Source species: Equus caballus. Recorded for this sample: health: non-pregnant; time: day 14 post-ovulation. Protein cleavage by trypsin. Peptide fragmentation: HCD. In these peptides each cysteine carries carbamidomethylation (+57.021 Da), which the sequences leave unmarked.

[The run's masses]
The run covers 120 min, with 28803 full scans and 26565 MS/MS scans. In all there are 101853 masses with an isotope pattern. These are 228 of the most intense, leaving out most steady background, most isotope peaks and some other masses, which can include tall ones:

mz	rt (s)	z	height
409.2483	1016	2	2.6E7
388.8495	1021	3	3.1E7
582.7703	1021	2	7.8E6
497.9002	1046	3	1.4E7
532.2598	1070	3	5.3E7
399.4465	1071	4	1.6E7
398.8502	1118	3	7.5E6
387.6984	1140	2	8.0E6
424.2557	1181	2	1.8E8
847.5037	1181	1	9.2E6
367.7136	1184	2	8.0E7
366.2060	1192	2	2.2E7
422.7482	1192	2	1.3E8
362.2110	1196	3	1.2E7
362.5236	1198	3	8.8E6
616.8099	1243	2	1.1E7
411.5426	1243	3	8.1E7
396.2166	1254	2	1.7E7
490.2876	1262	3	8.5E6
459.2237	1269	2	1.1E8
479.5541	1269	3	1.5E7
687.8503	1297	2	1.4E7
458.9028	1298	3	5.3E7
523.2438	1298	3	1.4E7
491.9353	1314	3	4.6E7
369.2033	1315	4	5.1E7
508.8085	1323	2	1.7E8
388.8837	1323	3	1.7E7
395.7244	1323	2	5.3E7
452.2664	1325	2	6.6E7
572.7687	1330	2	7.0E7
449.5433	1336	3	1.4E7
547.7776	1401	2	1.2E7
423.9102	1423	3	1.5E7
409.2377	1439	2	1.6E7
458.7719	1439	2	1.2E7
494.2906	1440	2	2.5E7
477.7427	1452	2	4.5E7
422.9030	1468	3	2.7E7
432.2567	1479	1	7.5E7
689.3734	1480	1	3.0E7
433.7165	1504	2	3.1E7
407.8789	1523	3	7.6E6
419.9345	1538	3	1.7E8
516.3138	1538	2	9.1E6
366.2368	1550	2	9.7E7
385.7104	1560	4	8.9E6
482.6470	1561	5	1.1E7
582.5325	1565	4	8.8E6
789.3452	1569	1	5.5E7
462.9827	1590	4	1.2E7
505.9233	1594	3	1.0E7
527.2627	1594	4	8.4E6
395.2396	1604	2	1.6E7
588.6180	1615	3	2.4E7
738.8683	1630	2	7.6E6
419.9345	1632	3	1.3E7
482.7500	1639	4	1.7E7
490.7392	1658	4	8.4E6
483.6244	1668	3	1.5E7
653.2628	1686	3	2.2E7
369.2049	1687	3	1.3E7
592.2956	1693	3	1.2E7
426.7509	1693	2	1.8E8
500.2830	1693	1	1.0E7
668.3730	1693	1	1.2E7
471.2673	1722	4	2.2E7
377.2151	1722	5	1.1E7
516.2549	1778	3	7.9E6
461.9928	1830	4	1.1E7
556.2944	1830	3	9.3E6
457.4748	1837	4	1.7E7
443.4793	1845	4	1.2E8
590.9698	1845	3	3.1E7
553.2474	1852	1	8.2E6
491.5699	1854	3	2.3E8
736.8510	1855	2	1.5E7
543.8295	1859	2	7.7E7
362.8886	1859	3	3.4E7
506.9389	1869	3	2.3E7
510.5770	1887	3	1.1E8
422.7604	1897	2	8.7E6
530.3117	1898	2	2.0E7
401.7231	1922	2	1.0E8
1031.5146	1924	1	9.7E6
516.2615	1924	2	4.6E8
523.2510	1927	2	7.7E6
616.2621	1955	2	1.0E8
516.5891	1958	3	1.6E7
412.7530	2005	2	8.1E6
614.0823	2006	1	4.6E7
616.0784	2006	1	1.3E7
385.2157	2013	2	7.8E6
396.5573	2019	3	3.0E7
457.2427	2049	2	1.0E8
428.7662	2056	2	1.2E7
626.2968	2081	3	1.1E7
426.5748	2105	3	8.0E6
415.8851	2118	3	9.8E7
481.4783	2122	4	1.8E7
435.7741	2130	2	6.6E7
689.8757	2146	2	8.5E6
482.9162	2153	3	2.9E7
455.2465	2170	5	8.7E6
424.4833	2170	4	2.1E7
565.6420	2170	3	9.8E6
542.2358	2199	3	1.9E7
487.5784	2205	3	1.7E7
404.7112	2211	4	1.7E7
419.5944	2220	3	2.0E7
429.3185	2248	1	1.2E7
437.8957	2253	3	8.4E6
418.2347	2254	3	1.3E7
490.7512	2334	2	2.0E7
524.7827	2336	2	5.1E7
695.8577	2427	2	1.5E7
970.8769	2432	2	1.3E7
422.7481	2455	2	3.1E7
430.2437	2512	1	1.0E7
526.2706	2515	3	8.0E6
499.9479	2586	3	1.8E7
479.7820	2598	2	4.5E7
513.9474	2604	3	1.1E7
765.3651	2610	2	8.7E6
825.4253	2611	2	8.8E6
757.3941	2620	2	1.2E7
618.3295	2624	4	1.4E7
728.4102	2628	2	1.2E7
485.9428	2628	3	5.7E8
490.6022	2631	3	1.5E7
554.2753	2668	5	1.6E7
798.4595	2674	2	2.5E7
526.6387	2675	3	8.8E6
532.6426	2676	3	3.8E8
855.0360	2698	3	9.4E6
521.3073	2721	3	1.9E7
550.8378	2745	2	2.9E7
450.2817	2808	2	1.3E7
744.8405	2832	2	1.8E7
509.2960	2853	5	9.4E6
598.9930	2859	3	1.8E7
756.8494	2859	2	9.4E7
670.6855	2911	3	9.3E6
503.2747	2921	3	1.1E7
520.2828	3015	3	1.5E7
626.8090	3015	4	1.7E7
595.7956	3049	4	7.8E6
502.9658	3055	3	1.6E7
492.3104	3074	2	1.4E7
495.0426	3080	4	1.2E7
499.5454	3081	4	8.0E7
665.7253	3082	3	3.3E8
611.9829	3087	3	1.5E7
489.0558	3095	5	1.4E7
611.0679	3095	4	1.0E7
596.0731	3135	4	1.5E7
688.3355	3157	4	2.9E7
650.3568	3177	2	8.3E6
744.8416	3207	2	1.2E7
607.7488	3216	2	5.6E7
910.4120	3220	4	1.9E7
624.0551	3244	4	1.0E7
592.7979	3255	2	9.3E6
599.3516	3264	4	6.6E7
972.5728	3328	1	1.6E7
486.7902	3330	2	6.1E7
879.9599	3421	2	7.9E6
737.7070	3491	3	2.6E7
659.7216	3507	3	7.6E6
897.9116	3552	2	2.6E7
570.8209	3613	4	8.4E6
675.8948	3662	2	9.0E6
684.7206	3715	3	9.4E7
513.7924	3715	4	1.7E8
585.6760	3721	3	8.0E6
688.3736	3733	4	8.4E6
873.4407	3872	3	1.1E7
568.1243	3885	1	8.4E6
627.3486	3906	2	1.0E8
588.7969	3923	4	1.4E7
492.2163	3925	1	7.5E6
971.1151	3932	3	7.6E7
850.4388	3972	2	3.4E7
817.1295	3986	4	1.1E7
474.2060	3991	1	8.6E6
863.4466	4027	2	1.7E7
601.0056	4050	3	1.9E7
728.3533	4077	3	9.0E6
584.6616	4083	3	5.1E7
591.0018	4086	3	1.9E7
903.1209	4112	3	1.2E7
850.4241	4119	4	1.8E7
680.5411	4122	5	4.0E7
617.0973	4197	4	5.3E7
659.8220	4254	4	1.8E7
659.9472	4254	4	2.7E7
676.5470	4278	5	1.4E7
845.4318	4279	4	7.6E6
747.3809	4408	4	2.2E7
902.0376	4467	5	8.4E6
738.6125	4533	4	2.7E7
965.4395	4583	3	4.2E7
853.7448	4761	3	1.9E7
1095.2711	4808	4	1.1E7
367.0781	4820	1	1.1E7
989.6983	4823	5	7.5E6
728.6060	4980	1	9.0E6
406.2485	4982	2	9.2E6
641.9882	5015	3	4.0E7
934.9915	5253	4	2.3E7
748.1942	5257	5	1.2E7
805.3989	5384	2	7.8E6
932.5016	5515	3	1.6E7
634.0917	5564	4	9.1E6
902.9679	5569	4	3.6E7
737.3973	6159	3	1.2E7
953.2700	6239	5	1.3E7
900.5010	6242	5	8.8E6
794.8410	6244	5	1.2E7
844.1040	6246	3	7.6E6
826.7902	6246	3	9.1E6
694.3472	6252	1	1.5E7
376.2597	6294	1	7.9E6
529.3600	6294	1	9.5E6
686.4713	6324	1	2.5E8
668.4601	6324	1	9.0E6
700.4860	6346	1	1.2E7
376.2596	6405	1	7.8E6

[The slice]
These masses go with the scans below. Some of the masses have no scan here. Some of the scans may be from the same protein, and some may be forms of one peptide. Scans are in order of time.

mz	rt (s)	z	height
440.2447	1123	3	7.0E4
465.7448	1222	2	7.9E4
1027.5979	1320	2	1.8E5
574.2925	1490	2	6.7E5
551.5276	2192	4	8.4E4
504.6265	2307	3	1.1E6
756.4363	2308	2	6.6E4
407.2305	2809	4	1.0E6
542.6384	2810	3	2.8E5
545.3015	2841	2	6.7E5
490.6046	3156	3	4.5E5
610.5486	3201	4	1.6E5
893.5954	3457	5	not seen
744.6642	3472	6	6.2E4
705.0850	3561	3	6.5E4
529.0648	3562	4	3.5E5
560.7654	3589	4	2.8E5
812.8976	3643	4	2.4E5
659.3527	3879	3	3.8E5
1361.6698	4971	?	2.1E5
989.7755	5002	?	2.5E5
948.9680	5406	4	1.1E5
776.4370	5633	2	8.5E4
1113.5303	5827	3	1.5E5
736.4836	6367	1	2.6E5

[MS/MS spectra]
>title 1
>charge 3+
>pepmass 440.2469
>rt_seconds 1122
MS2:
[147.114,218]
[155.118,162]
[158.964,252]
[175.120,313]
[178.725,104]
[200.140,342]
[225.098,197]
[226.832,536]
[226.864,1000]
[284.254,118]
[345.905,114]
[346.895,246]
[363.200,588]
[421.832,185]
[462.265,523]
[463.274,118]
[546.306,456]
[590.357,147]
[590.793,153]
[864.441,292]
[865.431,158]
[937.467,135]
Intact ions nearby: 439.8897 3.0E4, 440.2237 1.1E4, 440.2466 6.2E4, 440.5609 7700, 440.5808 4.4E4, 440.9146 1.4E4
Top hit: NLKVNCKVTSR
Chance of being right: 0.99
Next best: none close
Marked peaks:
- y1, 175.120
- y3, 363.200
- y4, 462.265
- y7, 864.441
- y9++, 546.306
- a2, 200.140

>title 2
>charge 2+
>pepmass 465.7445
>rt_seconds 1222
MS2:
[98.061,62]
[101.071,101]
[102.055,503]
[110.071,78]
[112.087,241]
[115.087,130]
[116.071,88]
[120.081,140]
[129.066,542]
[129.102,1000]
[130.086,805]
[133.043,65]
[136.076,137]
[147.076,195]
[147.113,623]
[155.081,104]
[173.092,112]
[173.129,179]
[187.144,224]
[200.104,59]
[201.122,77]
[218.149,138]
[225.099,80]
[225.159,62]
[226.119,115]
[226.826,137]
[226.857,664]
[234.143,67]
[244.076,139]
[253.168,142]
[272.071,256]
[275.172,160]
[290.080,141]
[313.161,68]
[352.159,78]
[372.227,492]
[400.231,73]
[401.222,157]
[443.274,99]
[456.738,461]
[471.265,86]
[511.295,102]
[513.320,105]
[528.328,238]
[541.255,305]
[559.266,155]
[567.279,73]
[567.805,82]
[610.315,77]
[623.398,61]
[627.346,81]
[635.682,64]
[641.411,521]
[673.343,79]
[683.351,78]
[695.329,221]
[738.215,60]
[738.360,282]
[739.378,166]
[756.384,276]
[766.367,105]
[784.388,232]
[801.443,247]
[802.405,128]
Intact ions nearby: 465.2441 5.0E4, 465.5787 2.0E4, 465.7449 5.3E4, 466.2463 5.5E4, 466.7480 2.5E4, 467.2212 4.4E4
Top hit: ECLRPGAK
Chance of being right: 0.99
Next best: none close
Marked peaks:
- y1, 147.113
- y2, 218.149
- y3, 275.172
- y4, 372.227
- y5, 528.328
- y6, 641.411
- y7, 801.443
- y7++, 401.222
- b2, 290.080
- b4, 559.266
- b7, 784.388
- y1-H2O, 129.102
- y1-NH3, 130.086
- y2-NH3, 201.122
- y5-NH3, 511.295
- b2-H2O, 272.071
- b4-H2O, 541.255
- b6-H2O, 695.329
- b7-H2O, 766.367
- a1, 102.055
- a7, 756.384
- parent-H2O++, 456.738
- int. GA-CO, 101.071
- int. GA, 129.066
- int. PG, 155.081
- int. PGA, 226.119
- imm(R-NH3), 112.087
- imm(C(cam)), 133.043

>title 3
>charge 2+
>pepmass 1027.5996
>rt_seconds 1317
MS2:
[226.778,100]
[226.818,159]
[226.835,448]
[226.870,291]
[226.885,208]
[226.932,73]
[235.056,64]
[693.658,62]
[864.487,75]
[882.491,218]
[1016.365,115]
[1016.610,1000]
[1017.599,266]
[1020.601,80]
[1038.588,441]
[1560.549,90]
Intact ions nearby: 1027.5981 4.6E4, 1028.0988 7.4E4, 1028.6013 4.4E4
Top hit: unidentified

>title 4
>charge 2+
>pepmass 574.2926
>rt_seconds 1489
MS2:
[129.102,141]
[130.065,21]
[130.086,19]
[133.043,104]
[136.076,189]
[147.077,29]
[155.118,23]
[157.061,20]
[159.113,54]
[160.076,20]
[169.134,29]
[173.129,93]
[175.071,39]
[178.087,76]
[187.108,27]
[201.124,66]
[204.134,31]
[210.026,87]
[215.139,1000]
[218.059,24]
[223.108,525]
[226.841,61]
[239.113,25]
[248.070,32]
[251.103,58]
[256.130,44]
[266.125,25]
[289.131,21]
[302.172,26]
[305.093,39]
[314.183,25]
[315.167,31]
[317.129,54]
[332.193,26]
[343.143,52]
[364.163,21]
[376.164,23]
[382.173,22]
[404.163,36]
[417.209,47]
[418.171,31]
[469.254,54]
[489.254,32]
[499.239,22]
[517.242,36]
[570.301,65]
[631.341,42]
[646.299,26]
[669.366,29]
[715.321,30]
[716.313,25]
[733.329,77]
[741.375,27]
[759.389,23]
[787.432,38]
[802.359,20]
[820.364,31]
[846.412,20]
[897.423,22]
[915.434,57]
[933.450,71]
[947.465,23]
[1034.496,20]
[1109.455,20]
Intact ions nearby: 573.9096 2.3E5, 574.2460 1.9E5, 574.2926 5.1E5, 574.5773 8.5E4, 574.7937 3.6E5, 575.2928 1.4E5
Top hit: LSCGVKNSSPV
Chance of being right: 0.99
Next best: none close
Marked peaks:
- y2, 215.139
- y3, 302.172
- y6, 631.341
- y8, 787.432
- y9, 947.465
- y10, 1034.496
- b2, 201.124
- b4, 418.171
- b5, 517.242
- b7, 759.389
- b8, 846.412
- b9, 933.450
- b3-H2O, 343.143
- b5-H2O, 499.239
- b7-H2O, 741.375
- b9-H2O, 915.434
- a2, 173.129
- int. SCG, 305.093
- int. CGV, 317.129
- int. SCGV, 404.163
- int. KNSS, 417.209
- imm(C(cam)), 133.043

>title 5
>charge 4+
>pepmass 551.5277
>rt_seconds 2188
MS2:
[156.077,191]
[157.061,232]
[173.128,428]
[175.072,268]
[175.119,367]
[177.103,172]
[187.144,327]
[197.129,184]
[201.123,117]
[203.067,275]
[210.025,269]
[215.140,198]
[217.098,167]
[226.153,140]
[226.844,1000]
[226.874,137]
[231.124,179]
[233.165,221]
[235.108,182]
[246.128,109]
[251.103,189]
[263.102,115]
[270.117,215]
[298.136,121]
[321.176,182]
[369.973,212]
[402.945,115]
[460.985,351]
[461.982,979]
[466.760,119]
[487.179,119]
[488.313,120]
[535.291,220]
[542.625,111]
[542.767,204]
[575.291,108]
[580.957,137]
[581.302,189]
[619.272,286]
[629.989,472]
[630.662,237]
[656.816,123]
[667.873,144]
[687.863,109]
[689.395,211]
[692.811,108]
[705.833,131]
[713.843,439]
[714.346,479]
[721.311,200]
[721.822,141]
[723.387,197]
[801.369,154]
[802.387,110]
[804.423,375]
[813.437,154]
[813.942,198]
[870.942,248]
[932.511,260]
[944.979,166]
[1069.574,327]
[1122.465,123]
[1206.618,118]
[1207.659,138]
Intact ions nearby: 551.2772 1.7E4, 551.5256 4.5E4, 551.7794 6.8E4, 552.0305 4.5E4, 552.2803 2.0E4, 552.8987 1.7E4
Top hit: none found

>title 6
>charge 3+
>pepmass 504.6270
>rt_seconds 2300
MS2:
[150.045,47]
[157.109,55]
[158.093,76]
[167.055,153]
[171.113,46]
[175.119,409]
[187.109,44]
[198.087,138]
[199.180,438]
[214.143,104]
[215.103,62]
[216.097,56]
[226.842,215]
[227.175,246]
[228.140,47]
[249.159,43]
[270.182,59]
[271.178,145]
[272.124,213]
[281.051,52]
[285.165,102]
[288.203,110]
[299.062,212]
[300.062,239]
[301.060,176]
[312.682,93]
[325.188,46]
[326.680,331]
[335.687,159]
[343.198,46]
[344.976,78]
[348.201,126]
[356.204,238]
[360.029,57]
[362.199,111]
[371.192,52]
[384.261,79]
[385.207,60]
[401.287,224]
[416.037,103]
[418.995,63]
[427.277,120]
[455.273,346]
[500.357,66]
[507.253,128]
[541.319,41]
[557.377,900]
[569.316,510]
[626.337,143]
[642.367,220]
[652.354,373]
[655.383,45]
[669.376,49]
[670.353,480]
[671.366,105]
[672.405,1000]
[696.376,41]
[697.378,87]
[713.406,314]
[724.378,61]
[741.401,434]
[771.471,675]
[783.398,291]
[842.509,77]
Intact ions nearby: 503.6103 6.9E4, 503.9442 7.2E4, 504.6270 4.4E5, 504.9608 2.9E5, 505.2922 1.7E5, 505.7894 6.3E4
Top hit: RQAVNTAVDGVIIR
Chance of being right: 0.99
Next best: none close
Marked peaks:
- y1, 175.119
- y2, 288.203
- y3, 401.287
- y4, 500.357
- y5, 557.377
- y6, 672.405
- y7, 771.471
- y8, 842.509
- b2, 285.165
- b3, 356.204
- b4, 455.273
- b4++, 228.140
- b5, 569.316
- b6++, 335.687
- b7, 741.401
- b13++, 669.376
- y1-H2O, 157.109
- y1-NH3, 158.093
- y2-NH3, 271.178
- y3-NH3, 384.261
- y6-NH3, 655.383
- b6-H2O, 652.354
- b6-H2O++, 326.680
- b7-NH3, 724.378
- b7-H2O++, 362.199
- a4, 427.277
- a5, 541.319
- a7, 713.406
- int. AV, 171.113
- int. VD-CO, 187.109
- int. NT-H2O, 198.087
- int. II-CO, 199.180
- int. VD, 215.103
- int. NT, 216.097
- int. II, 227.175
- int. GVI, 270.182
- int. VDG, 272.124
- int. VDGV, 371.192
- int. DGVI, 385.207

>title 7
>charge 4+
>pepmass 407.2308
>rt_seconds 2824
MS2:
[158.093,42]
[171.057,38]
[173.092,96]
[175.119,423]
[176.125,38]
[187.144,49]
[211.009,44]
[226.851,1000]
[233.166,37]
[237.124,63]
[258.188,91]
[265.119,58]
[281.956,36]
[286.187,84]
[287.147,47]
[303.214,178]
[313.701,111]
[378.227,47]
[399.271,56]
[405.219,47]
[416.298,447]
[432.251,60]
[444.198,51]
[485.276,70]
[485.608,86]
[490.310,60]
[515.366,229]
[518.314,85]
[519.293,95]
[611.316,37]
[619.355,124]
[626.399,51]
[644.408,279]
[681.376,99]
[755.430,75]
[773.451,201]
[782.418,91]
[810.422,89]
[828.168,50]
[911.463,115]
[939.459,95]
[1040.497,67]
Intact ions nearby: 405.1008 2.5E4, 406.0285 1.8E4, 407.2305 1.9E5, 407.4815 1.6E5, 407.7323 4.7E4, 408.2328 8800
Top hit: ATFRLTYEEVLKR
Chance of being right: 0.99
Next best: none close
Marked peaks:
- y1, 175.119
- y2, 303.214
- y3, 416.298
- y4, 515.366
- y4++, 258.188
- y5, 644.408
- y6, 773.451
- y11+++, 485.276
- b2, 173.092
- y1-NH3, 158.093
- y2-NH3, 286.187
- y3-NH3, 399.271
- y5-H2O, 626.399
- y5-H2O++, 313.701
- y6-H2O++, 378.227
- int. TY-CO, 237.124
- int. TY, 265.119
- y11+++ iso1, 485.608

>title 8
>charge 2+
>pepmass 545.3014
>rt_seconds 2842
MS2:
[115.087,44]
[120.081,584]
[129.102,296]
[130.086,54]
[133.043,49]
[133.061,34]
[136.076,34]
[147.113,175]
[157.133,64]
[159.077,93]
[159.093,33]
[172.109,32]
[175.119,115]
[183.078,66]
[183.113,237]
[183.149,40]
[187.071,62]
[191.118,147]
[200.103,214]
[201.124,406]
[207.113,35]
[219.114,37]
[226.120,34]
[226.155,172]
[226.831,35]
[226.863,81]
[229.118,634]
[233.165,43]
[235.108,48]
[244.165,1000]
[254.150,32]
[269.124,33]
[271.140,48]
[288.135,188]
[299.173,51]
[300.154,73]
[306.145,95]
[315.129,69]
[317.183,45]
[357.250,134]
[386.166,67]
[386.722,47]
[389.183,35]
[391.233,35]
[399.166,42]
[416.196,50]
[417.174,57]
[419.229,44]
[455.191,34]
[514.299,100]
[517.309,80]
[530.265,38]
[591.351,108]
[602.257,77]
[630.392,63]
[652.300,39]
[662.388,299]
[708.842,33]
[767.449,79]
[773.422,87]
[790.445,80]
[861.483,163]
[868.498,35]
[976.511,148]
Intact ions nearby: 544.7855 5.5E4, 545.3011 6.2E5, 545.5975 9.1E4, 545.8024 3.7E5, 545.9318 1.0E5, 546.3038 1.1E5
Top hit: LDAQASFLPK
Chance of being right: 0.99
Next best: none close
Marked peaks:
- y1, 147.113
- y2, 244.165
- y3, 357.250
- y5, 591.351
- y6, 662.388
- y7, 790.445
- y8, 861.483
- y9, 976.511
- b2, 229.118
- b3, 300.154
- y1-H2O, 129.102
- y1-NH3, 130.086
- y2-H2O, 226.155
- y7-NH3, 773.422
- y7-H2O++, 386.722
- a2, 201.124
- int. AS, 159.077
- int. AQ-CO, 172.109
- int. DA, 187.071
- int. AQ, 200.103
- int. SF-CO, 207.113
- int. SF, 235.108
- int. AQA, 271.140
- int. ASF-H2O, 288.135
- int. ASF, 306.145
- int. DAQ, 315.129
- int. DAQA, 386.166
- int. ASFL, 419.229
- imm(F), 120.081
Probably mixed in: AFLDCCTHITQLR, charge 3, m/z 545.60; its peaks: y1 175.119, b2 219.114, y4 517.309, y5 630.392, y6 767.449, y7 868.498

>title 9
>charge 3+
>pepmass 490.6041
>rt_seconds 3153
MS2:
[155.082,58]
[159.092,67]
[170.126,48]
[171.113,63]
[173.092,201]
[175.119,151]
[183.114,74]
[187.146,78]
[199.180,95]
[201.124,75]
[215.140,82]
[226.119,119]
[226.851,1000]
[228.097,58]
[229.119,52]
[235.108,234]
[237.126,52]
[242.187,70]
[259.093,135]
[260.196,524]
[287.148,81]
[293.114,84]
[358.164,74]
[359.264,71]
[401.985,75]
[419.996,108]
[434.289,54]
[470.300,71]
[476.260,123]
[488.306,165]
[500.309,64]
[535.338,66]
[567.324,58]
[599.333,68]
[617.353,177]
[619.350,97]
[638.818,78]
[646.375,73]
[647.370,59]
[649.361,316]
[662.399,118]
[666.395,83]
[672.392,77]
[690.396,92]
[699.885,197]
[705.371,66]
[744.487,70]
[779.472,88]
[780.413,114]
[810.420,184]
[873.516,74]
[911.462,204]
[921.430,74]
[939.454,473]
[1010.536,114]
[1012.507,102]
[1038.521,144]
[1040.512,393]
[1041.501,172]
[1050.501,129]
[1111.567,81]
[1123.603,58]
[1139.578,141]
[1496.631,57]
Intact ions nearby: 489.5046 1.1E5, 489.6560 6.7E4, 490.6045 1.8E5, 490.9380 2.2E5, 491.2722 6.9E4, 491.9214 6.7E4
Relative to scan 7, this peptide measures about 156.10 Da lighter. Recurring here: that scan's b2. Shifted by that mass: scan 7's y3 to 260.196 (y2 here), y4 to 359.264 (y3 here), y5 to 488.306 (y4 here), y6 to 617.353 (y5 here).
Top hit: ATFRLTYEEVLK
Chance of being right: 0.99
Next best: none close
Marked peaks:
- y2, 260.196
- y3, 359.264
- y4, 488.306
- y5, 617.353
- y6, 780.413
- y10++, 649.361
- y11++, 699.885
- b2, 173.092
- b4, 476.260
- b6, 690.396
- y2-H2O, 242.187
- y4-H2O, 470.300
- y5-H2O, 599.333
- b2-H2O, 155.082
- a6, 662.399
- int. EEV, 358.164

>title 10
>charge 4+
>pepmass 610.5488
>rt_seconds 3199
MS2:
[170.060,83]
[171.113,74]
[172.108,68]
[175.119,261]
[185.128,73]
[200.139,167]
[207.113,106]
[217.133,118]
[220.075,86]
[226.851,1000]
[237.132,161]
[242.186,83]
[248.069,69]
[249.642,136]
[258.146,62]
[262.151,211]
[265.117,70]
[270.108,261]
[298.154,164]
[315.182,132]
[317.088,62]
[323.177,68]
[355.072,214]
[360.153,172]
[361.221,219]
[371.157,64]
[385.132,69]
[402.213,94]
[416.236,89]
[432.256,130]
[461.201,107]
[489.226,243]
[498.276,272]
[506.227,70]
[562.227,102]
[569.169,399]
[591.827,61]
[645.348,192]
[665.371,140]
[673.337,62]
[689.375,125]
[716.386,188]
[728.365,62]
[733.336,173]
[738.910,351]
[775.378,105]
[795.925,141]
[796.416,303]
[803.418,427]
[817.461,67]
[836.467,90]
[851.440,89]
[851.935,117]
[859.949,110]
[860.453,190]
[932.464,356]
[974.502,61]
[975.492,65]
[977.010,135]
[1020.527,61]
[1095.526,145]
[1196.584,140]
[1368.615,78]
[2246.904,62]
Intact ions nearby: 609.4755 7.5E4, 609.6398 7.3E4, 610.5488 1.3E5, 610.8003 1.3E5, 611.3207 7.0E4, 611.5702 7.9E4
Top hit: AKWKTPFDPGDTYESAFHVSR
Chance of being right: 0.99
Next best: none close
Marked peaks:
- y1, 175.119
- y2, 262.151
- y3, 361.221
- y4, 498.276
- y4++, 249.642
- y5, 645.348
- y5++, 323.177
- y6, 716.386
- y7, 803.418
- y7++, 402.213
- y8, 932.464
- y9, 1095.526
- y10, 1196.584
- y12, 1368.615
- y13++, 733.336
- y13+++, 489.226
- b2, 200.139
- b4+++, 172.108
- b8, 974.502
- int. DPG, 270.108
- int. PFD, 360.153
- int. PGDT, 371.157
- int. DPGD, 385.132
- int. TPFD, 461.201

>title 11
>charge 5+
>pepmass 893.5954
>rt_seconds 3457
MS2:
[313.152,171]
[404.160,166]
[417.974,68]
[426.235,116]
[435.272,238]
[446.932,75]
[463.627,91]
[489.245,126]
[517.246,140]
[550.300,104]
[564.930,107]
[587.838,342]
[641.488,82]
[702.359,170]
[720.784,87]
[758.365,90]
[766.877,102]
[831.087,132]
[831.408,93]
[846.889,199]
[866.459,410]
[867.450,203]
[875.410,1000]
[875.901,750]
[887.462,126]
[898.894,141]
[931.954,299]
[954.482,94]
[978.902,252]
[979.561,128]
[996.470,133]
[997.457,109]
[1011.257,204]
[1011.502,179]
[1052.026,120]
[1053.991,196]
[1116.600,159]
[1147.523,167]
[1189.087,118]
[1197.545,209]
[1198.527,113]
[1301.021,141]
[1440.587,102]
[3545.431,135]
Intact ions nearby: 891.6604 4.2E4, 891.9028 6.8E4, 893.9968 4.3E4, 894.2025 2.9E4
Top hit: SGVCIPNQHKCDGEVDCITGEDEIGCEGTEHLGMKDFLR via the M+1 peak
Chance of being right: 0.90
Next best: none close
Marked peaks:
- y3, 435.272
- y4, 550.300
- y7, 866.459
- y9, 1116.600
- y12++, 702.359
- y13++, 766.877
- y14++, 846.889
- y14+++, 564.930
- y15++, 875.410
- y16++, 931.954
- y17++, 996.470
- y18++, 1053.991
- y21++, 1197.545
- b4, 404.160
- b5, 517.246
- b16++, 898.894
- b17++, 978.902
- b23++, 1301.021
- y13-NH3++, 758.365

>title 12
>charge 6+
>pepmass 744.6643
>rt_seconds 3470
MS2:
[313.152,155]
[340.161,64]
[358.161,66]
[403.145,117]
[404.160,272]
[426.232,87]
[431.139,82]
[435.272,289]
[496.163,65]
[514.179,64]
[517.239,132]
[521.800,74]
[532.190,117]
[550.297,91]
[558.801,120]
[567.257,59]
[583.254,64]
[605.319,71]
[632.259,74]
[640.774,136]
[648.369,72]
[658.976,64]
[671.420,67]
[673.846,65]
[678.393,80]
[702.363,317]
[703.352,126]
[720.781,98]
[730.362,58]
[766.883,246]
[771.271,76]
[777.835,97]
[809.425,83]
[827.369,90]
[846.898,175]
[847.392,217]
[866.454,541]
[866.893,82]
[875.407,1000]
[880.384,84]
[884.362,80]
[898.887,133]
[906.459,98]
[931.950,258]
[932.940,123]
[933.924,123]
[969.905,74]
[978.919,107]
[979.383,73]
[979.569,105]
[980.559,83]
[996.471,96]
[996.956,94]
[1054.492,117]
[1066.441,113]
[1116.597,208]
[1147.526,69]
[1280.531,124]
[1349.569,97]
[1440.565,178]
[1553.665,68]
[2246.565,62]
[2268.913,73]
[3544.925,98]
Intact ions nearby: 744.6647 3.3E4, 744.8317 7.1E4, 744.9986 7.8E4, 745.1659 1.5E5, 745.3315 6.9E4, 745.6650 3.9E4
Top hit: SGVCIPNQHKCDGEVDCITGEDEIGCEGTEHLGMKDFLR
Chance of being right: 0.90
Next best: none close
Marked peaks:
- y3, 435.272
- y4, 550.297
- y5, 678.393
- y6, 809.425
- y7, 866.454
- y9, 1116.597
- y9++, 558.801
- y11++, 673.846
- y12++, 702.363
- y13++, 766.883
- y14++, 846.898
- y15++, 875.407
- y16++, 931.950
- y17++, 996.471
- b4, 404.160
- b5, 517.239
- b16++, 898.887
- y15-NH3++, 866.893
- b17-H2O++, 969.905
- int. PNQ, 340.161
- int. DEI, 358.161
- int. TGED, 403.145
- int. GEDE, 431.139
- int. PNQHK, 605.319

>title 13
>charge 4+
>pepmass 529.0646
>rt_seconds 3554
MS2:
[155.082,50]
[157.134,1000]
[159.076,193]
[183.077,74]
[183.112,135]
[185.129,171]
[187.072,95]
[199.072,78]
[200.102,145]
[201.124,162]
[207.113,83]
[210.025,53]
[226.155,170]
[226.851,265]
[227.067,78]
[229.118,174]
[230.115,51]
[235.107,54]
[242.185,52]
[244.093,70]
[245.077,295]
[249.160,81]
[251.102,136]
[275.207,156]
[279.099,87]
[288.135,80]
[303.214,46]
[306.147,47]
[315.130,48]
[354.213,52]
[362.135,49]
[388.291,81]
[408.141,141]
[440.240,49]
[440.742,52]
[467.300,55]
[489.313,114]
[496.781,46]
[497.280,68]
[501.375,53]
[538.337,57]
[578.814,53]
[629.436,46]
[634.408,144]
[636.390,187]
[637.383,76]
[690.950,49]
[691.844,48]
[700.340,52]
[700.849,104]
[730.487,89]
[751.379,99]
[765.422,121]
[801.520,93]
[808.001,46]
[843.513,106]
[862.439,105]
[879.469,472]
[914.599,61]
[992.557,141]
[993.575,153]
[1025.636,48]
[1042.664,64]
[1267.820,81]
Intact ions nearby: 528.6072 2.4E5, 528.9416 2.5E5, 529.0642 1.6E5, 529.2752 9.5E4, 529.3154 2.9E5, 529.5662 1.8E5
Top hit: LDAQASFLPKQLATQIIKK
Chance of being right: 0.99
Next best: none close
Marked peaks:
- y2, 275.207
- y3, 388.291
- y4, 501.375
- y5, 629.436
- y6, 730.487
- y7, 801.520
- y8, 914.599
- y9, 1042.664
- y11, 1267.820
- y11++, 634.408
- y12++, 690.950
- y14++, 808.001
- y15++, 843.513
- b2, 229.118
- y9-NH3, 1025.636
- a2, 201.124

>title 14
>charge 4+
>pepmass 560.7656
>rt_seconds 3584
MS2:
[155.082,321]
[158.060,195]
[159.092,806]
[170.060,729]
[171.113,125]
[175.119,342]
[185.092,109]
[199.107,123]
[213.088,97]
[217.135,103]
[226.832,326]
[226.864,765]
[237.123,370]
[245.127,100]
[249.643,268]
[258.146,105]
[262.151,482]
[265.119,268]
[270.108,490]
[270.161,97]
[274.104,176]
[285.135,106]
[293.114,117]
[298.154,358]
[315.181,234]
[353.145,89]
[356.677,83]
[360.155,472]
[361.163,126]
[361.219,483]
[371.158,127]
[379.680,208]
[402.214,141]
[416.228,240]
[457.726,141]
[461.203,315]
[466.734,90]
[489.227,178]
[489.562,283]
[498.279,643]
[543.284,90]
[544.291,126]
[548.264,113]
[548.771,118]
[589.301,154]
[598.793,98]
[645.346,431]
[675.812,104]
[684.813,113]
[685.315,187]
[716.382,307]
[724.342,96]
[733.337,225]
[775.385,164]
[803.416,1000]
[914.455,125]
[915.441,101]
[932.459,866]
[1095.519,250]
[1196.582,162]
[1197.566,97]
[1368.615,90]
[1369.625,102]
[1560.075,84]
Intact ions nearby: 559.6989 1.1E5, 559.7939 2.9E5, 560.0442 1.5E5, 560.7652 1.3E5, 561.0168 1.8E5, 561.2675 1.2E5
Compared with scan 10, the neutral mass is about 199.13 Da lighter. Recurring here: scan 10's y6, y7, y7++, y8, y9, y12, y13++ and y13+++.
Top hit: WKTPFDPGDTYESAFHVSR
Chance of being right: 0.99
Next best: none close
Marked peaks:
- y1, 175.119
- y2, 262.151
- y3, 361.219
- y4, 498.279
- y4++, 249.643
- y5, 645.346
- y6, 716.382
- y7, 803.416
- y7++, 402.214
- y8, 932.459
- y8++, 466.734
- y9, 1095.519
- y9++, 548.264
- y10++, 598.793
- y12, 1368.615
- y12++, 684.813
- y13++, 733.337
- y13+++, 489.227
- b2, 315.181
- b3, 416.228
- y2-NH3, 245.127
- y8-H2O, 914.455
- y8-NH3, 915.441
- y8-H2O++, 457.726
- y12-H2O++, 675.812
- b2-NH3, 298.154
- b6-NH3++, 379.680
- int. PG, 155.082
- int. TP-CO, 171.113
- int. DP-CO, 185.092
- int. TP, 199.107
- int. DP, 213.088
- int. TY-CO, 237.123
- int. TY, 265.119
- int. DPG, 270.108
- int. GDT, 274.104
- int. FH, 285.135
- int. YE, 293.114
- int. PFD, 360.155
- int. PGDT, 371.158
- int. TPFD, 461.203
- imm(W), 159.092
- y13+++ iso1, 489.562
- y9++ iso1, 548.771
- y12++ iso1, 685.315
- y12 iso1, 1369.625

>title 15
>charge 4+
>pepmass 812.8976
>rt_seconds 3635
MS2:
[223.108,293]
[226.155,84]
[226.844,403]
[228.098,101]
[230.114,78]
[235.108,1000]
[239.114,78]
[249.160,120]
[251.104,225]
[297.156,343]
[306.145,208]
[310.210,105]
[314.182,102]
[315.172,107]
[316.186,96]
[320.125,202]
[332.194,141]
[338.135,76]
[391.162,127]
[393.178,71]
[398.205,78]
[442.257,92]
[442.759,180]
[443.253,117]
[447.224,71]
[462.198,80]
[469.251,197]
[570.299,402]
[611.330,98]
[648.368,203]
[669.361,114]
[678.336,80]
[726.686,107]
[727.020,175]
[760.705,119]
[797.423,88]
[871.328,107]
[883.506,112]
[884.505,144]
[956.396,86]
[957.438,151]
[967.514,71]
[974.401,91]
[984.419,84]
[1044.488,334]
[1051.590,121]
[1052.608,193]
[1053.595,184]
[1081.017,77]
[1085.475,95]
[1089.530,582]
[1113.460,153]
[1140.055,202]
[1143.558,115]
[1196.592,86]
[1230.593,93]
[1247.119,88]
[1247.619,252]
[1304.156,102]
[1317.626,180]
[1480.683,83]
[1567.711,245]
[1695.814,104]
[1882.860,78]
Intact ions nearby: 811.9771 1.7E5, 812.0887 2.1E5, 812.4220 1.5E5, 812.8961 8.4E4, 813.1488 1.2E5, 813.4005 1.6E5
Top hit: YAASSYLTLTPAQWKSYSSVSCQVTHQGK
Chance of being right: 0.99
Next best: none close
Marked peaks:
- y3, 332.194
- y4, 469.251
- y5, 570.299
- y6, 669.361
- y7, 797.423
- y9, 1044.488
- y10, 1143.558
- y11, 1230.593
- y12, 1317.626
- y13, 1480.683
- y14, 1567.711
- y15, 1695.814
- y19++, 1089.530
- y19+++, 726.686
- y20++, 1140.055
- y21++, 1196.592
- y22++, 1247.119
- b2, 235.108
- b3, 306.145
- b4, 393.178
- y3-H2O, 314.182
- y19-NH3++, 1081.017
- b5-H2O, 462.198
- int. SY-CO, 223.108
- int. AAS, 230.114
- int. TH, 239.114
- int. SY, 251.104
- int. PAQ, 297.156
- int. TLT, 316.186
- int. SSY-H2O, 320.125
- int. SSY, 338.135
- int. TPAQ, 398.205
- int. PAQWK, 611.330
- y19+++ iso1, 727.020
- y22++ iso1, 1247.619

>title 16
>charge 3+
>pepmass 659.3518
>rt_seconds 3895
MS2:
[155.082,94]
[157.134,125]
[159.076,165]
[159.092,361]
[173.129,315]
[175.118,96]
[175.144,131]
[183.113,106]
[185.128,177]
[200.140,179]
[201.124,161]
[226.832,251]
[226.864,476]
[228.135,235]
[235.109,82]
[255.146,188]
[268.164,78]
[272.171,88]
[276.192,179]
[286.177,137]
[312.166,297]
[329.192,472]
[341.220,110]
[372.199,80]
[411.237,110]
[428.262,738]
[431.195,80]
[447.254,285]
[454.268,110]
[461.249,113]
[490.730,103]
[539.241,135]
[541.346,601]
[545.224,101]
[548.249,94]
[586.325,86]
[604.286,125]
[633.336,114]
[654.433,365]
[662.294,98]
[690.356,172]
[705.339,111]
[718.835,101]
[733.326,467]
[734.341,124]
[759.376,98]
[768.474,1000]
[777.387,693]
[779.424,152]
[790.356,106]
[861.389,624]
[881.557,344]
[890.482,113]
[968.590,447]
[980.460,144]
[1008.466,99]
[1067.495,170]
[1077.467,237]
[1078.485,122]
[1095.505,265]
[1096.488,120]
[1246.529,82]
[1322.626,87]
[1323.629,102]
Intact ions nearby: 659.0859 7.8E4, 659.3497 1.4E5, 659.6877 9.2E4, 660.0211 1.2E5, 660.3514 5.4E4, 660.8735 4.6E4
Top hit: ASGRTMEQFSINLIVGPR
Chance of being right: 0.99
Next best: none close
Marked peaks:
- y1, 175.118
- y2, 272.171
- y3, 329.192
- y4, 428.262
- y5, 541.346
- y6, 654.433
- y7, 768.474
- y8, 881.557
- y9, 968.590
- b2, 159.076
- b4, 372.199
- b6, 604.286
- b7, 733.326
- b8, 861.389
- b8++, 431.195
- b9, 1008.466
- b10, 1095.505
- b10++, 548.249
- b12, 1322.626
- y2-NH3, 255.146
- y3-NH3, 312.166
- y4-NH3, 411.237
- b10-H2O, 1077.467
- b10-H2O++, 539.241
- a7, 705.339
- a9, 980.460
- a10, 1067.495
- int. GP, 155.082
- int. SI-CO, 173.129
- int. SI-H2O, 183.113
- int. IN-CO, 200.140
- int. SI, 201.124
- int. IN, 228.135
- int. FS, 235.109
- int. INL, 341.220
- b12 iso1, 1323.629

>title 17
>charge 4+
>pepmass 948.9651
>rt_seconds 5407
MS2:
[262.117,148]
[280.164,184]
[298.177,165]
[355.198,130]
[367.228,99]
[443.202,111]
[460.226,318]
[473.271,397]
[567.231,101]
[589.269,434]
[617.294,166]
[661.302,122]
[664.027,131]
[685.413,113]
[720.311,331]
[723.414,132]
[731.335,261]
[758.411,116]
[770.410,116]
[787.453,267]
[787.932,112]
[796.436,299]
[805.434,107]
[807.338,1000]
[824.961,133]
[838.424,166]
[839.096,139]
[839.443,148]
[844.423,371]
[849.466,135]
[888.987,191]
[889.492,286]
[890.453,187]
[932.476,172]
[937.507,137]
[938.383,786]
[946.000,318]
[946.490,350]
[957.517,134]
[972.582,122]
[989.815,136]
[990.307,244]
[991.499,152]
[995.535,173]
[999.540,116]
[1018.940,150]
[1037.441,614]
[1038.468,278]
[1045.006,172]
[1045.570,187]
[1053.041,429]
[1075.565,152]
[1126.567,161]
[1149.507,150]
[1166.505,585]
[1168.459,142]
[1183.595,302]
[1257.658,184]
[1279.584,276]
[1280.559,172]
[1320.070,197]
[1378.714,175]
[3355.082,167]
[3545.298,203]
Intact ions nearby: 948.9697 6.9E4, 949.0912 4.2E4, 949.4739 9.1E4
Top hit: NAIRGKFPLYNLGFGQNVDFNFLEVMSMENNGR via the M+1 peak
Chance of being right: 0.95
Next best: NAIRGKFPLYNLGFGQNVDFN(+0.98)FLEVMSMENNGR (0.05)
Either deamidation, or the instrument picked a heavier isotope.
Marked peaks under the best match:
- y4, 460.226
- y5, 589.269
- y6, 720.311
- y7, 807.338
- y8, 938.383
- y9, 1037.441
- y10, 1166.505
- y11, 1279.584
- b7, 787.453
- b14++, 796.436
- b15++, 824.961
- b16++, 888.987
- b17++, 946.000
- b18++, 995.535
- b18+++, 664.027
- b19++, 1053.041
- b20++, 1126.567
- b21++, 1183.595
- b22+++, 838.424
- y4-NH3, 443.202
- b11-NH3, 1257.658
- b14-NH3++, 787.932
- b17-NH3++, 937.507
- int. FN, 262.117
- b16++ iso1, 889.492

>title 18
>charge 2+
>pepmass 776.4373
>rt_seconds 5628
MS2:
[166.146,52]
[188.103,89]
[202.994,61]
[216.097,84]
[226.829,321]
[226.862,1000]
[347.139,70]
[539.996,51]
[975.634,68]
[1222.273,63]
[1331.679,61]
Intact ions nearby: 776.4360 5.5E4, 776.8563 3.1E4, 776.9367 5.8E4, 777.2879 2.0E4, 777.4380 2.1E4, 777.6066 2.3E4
Top hit: NTMMVLVNYILLK
Chance of being right: 0.90
Next best: none close
Marked peaks:
- y8, 975.634
- b2, 216.097
- b3, 347.139
- a2, 188.103

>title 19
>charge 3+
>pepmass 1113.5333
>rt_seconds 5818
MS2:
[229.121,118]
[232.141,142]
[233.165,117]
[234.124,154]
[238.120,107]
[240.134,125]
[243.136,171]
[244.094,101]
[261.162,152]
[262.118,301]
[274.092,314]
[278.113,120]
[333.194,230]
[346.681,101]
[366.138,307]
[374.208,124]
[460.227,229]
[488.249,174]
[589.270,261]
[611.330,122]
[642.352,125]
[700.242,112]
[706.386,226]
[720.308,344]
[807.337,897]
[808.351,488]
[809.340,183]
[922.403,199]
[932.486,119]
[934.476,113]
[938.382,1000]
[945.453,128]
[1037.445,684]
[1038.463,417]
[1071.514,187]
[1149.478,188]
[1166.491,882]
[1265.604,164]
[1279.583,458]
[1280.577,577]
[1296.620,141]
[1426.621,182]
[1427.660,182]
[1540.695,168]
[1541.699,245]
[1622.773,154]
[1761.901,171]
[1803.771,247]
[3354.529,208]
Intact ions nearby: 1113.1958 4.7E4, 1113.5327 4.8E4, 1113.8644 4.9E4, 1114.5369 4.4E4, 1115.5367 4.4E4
Top hit: GKFPLYNLGFGQNVDFNFLEVMSMENNGR via the M+1 peak
Chance of being right: 0.85
Next best: other (0.15)
Marked peaks:
- y2, 232.141
- y4, 460.227
- y5, 589.270
- y6, 720.308
- y7, 807.337
- y8, 938.382
- y9, 1037.445
- y10, 1166.491
- y11, 1279.583
- y12, 1426.621
- y13, 1540.695
- b3, 333.194
- b6, 706.386
- y10-NH3, 1149.478
- int. FL-CO, 233.165
- int. FN-CO, 234.124
- int. LE, 243.136
- int. EN, 244.094
- int. FL, 261.162
- int. FN, 262.118
- int. YN, 278.113
- int. PLY, 374.208
- int. PLYN, 488.249
- y11 iso1, 1280.577
- y13 iso1, 1541.699

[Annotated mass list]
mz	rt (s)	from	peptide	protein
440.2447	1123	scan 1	NLKVNCKVTSR	ITIH1
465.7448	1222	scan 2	ECLRPGAK	CFI
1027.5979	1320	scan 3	not assigned	-
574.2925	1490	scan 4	LSCGVKNSSPV	CFI
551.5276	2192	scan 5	not assigned	-
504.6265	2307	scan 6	RQAVNTAVDGVIIR	ITIH1
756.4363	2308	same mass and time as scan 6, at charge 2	RQAVNTAVDGVIIR	ITIH1
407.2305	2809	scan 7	ATFRLTYEEVLKR	ITIH1
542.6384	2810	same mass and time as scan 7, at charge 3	ATFRLTYEEVLKR	ITIH1
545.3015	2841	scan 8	LDAQASFLPK	ITIH1
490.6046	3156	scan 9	ATFRLTYEEVLK	ITIH1
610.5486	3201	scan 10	AKWKTPFDPGDTYESAFHVSR	SERPINA3
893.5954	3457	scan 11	SGVCIPNQHKCDGEVDCITGEDEIGCEGTEHLGMKDFLR via the M+1 peak	CFI
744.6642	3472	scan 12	SGVCIPNQHKCDGEVDCITGEDEIGCEGTEHLGMKDFLR	CFI
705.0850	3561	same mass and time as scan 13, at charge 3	LDAQASFLPKQLATQIIKK	ITIH1
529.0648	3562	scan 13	LDAQASFLPKQLATQIIKK	ITIH1
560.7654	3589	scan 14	WKTPFDPGDTYESAFHVSR	SERPINA3
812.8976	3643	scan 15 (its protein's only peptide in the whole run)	YAASSYLTLTPAQWKSYSSVSCQVTHQGK	IGL (rests on one peptide)
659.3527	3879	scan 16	ASGRTMEQFSINLIVGPR	ITIH1
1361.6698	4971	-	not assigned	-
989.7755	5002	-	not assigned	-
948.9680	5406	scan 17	NAIRGKFPLYNLGFGQNVDFNFLEVMSMENNGR via the M+1 peak	ITIH1
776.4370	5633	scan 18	NTMMVLVNYILLK	SERPINA3
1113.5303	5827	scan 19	GKFPLYNLGFGQNVDFNFLEVMSMENNGR via the M+1 peak	ITIH1
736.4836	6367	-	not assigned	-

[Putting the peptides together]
- Scans 1, 6, 7, 8, 9, 13, 16, 17 and 19: 9 peptides of Inter-alpha-trypsin inhibitor heavy chain H1 (ITIH1, A0A9L0S1S1). These scans cover residues 40-64, 137-154, 157-169, 204-222 and 421-453 of its 908 residues.
- Scans 2, 4, 11 and 12: 3 peptides of Complement factor I (CFI, A0A9L0RE17). These scans cover residues 152-159, 327-365 and 413-423 of its 671 residues.
- Scans 10, 14 and 18: 3 peptides of Serpin family A member 3 (SERPINA3, F6ZLR1). These scans cover residues 252-285 of its 474 residues.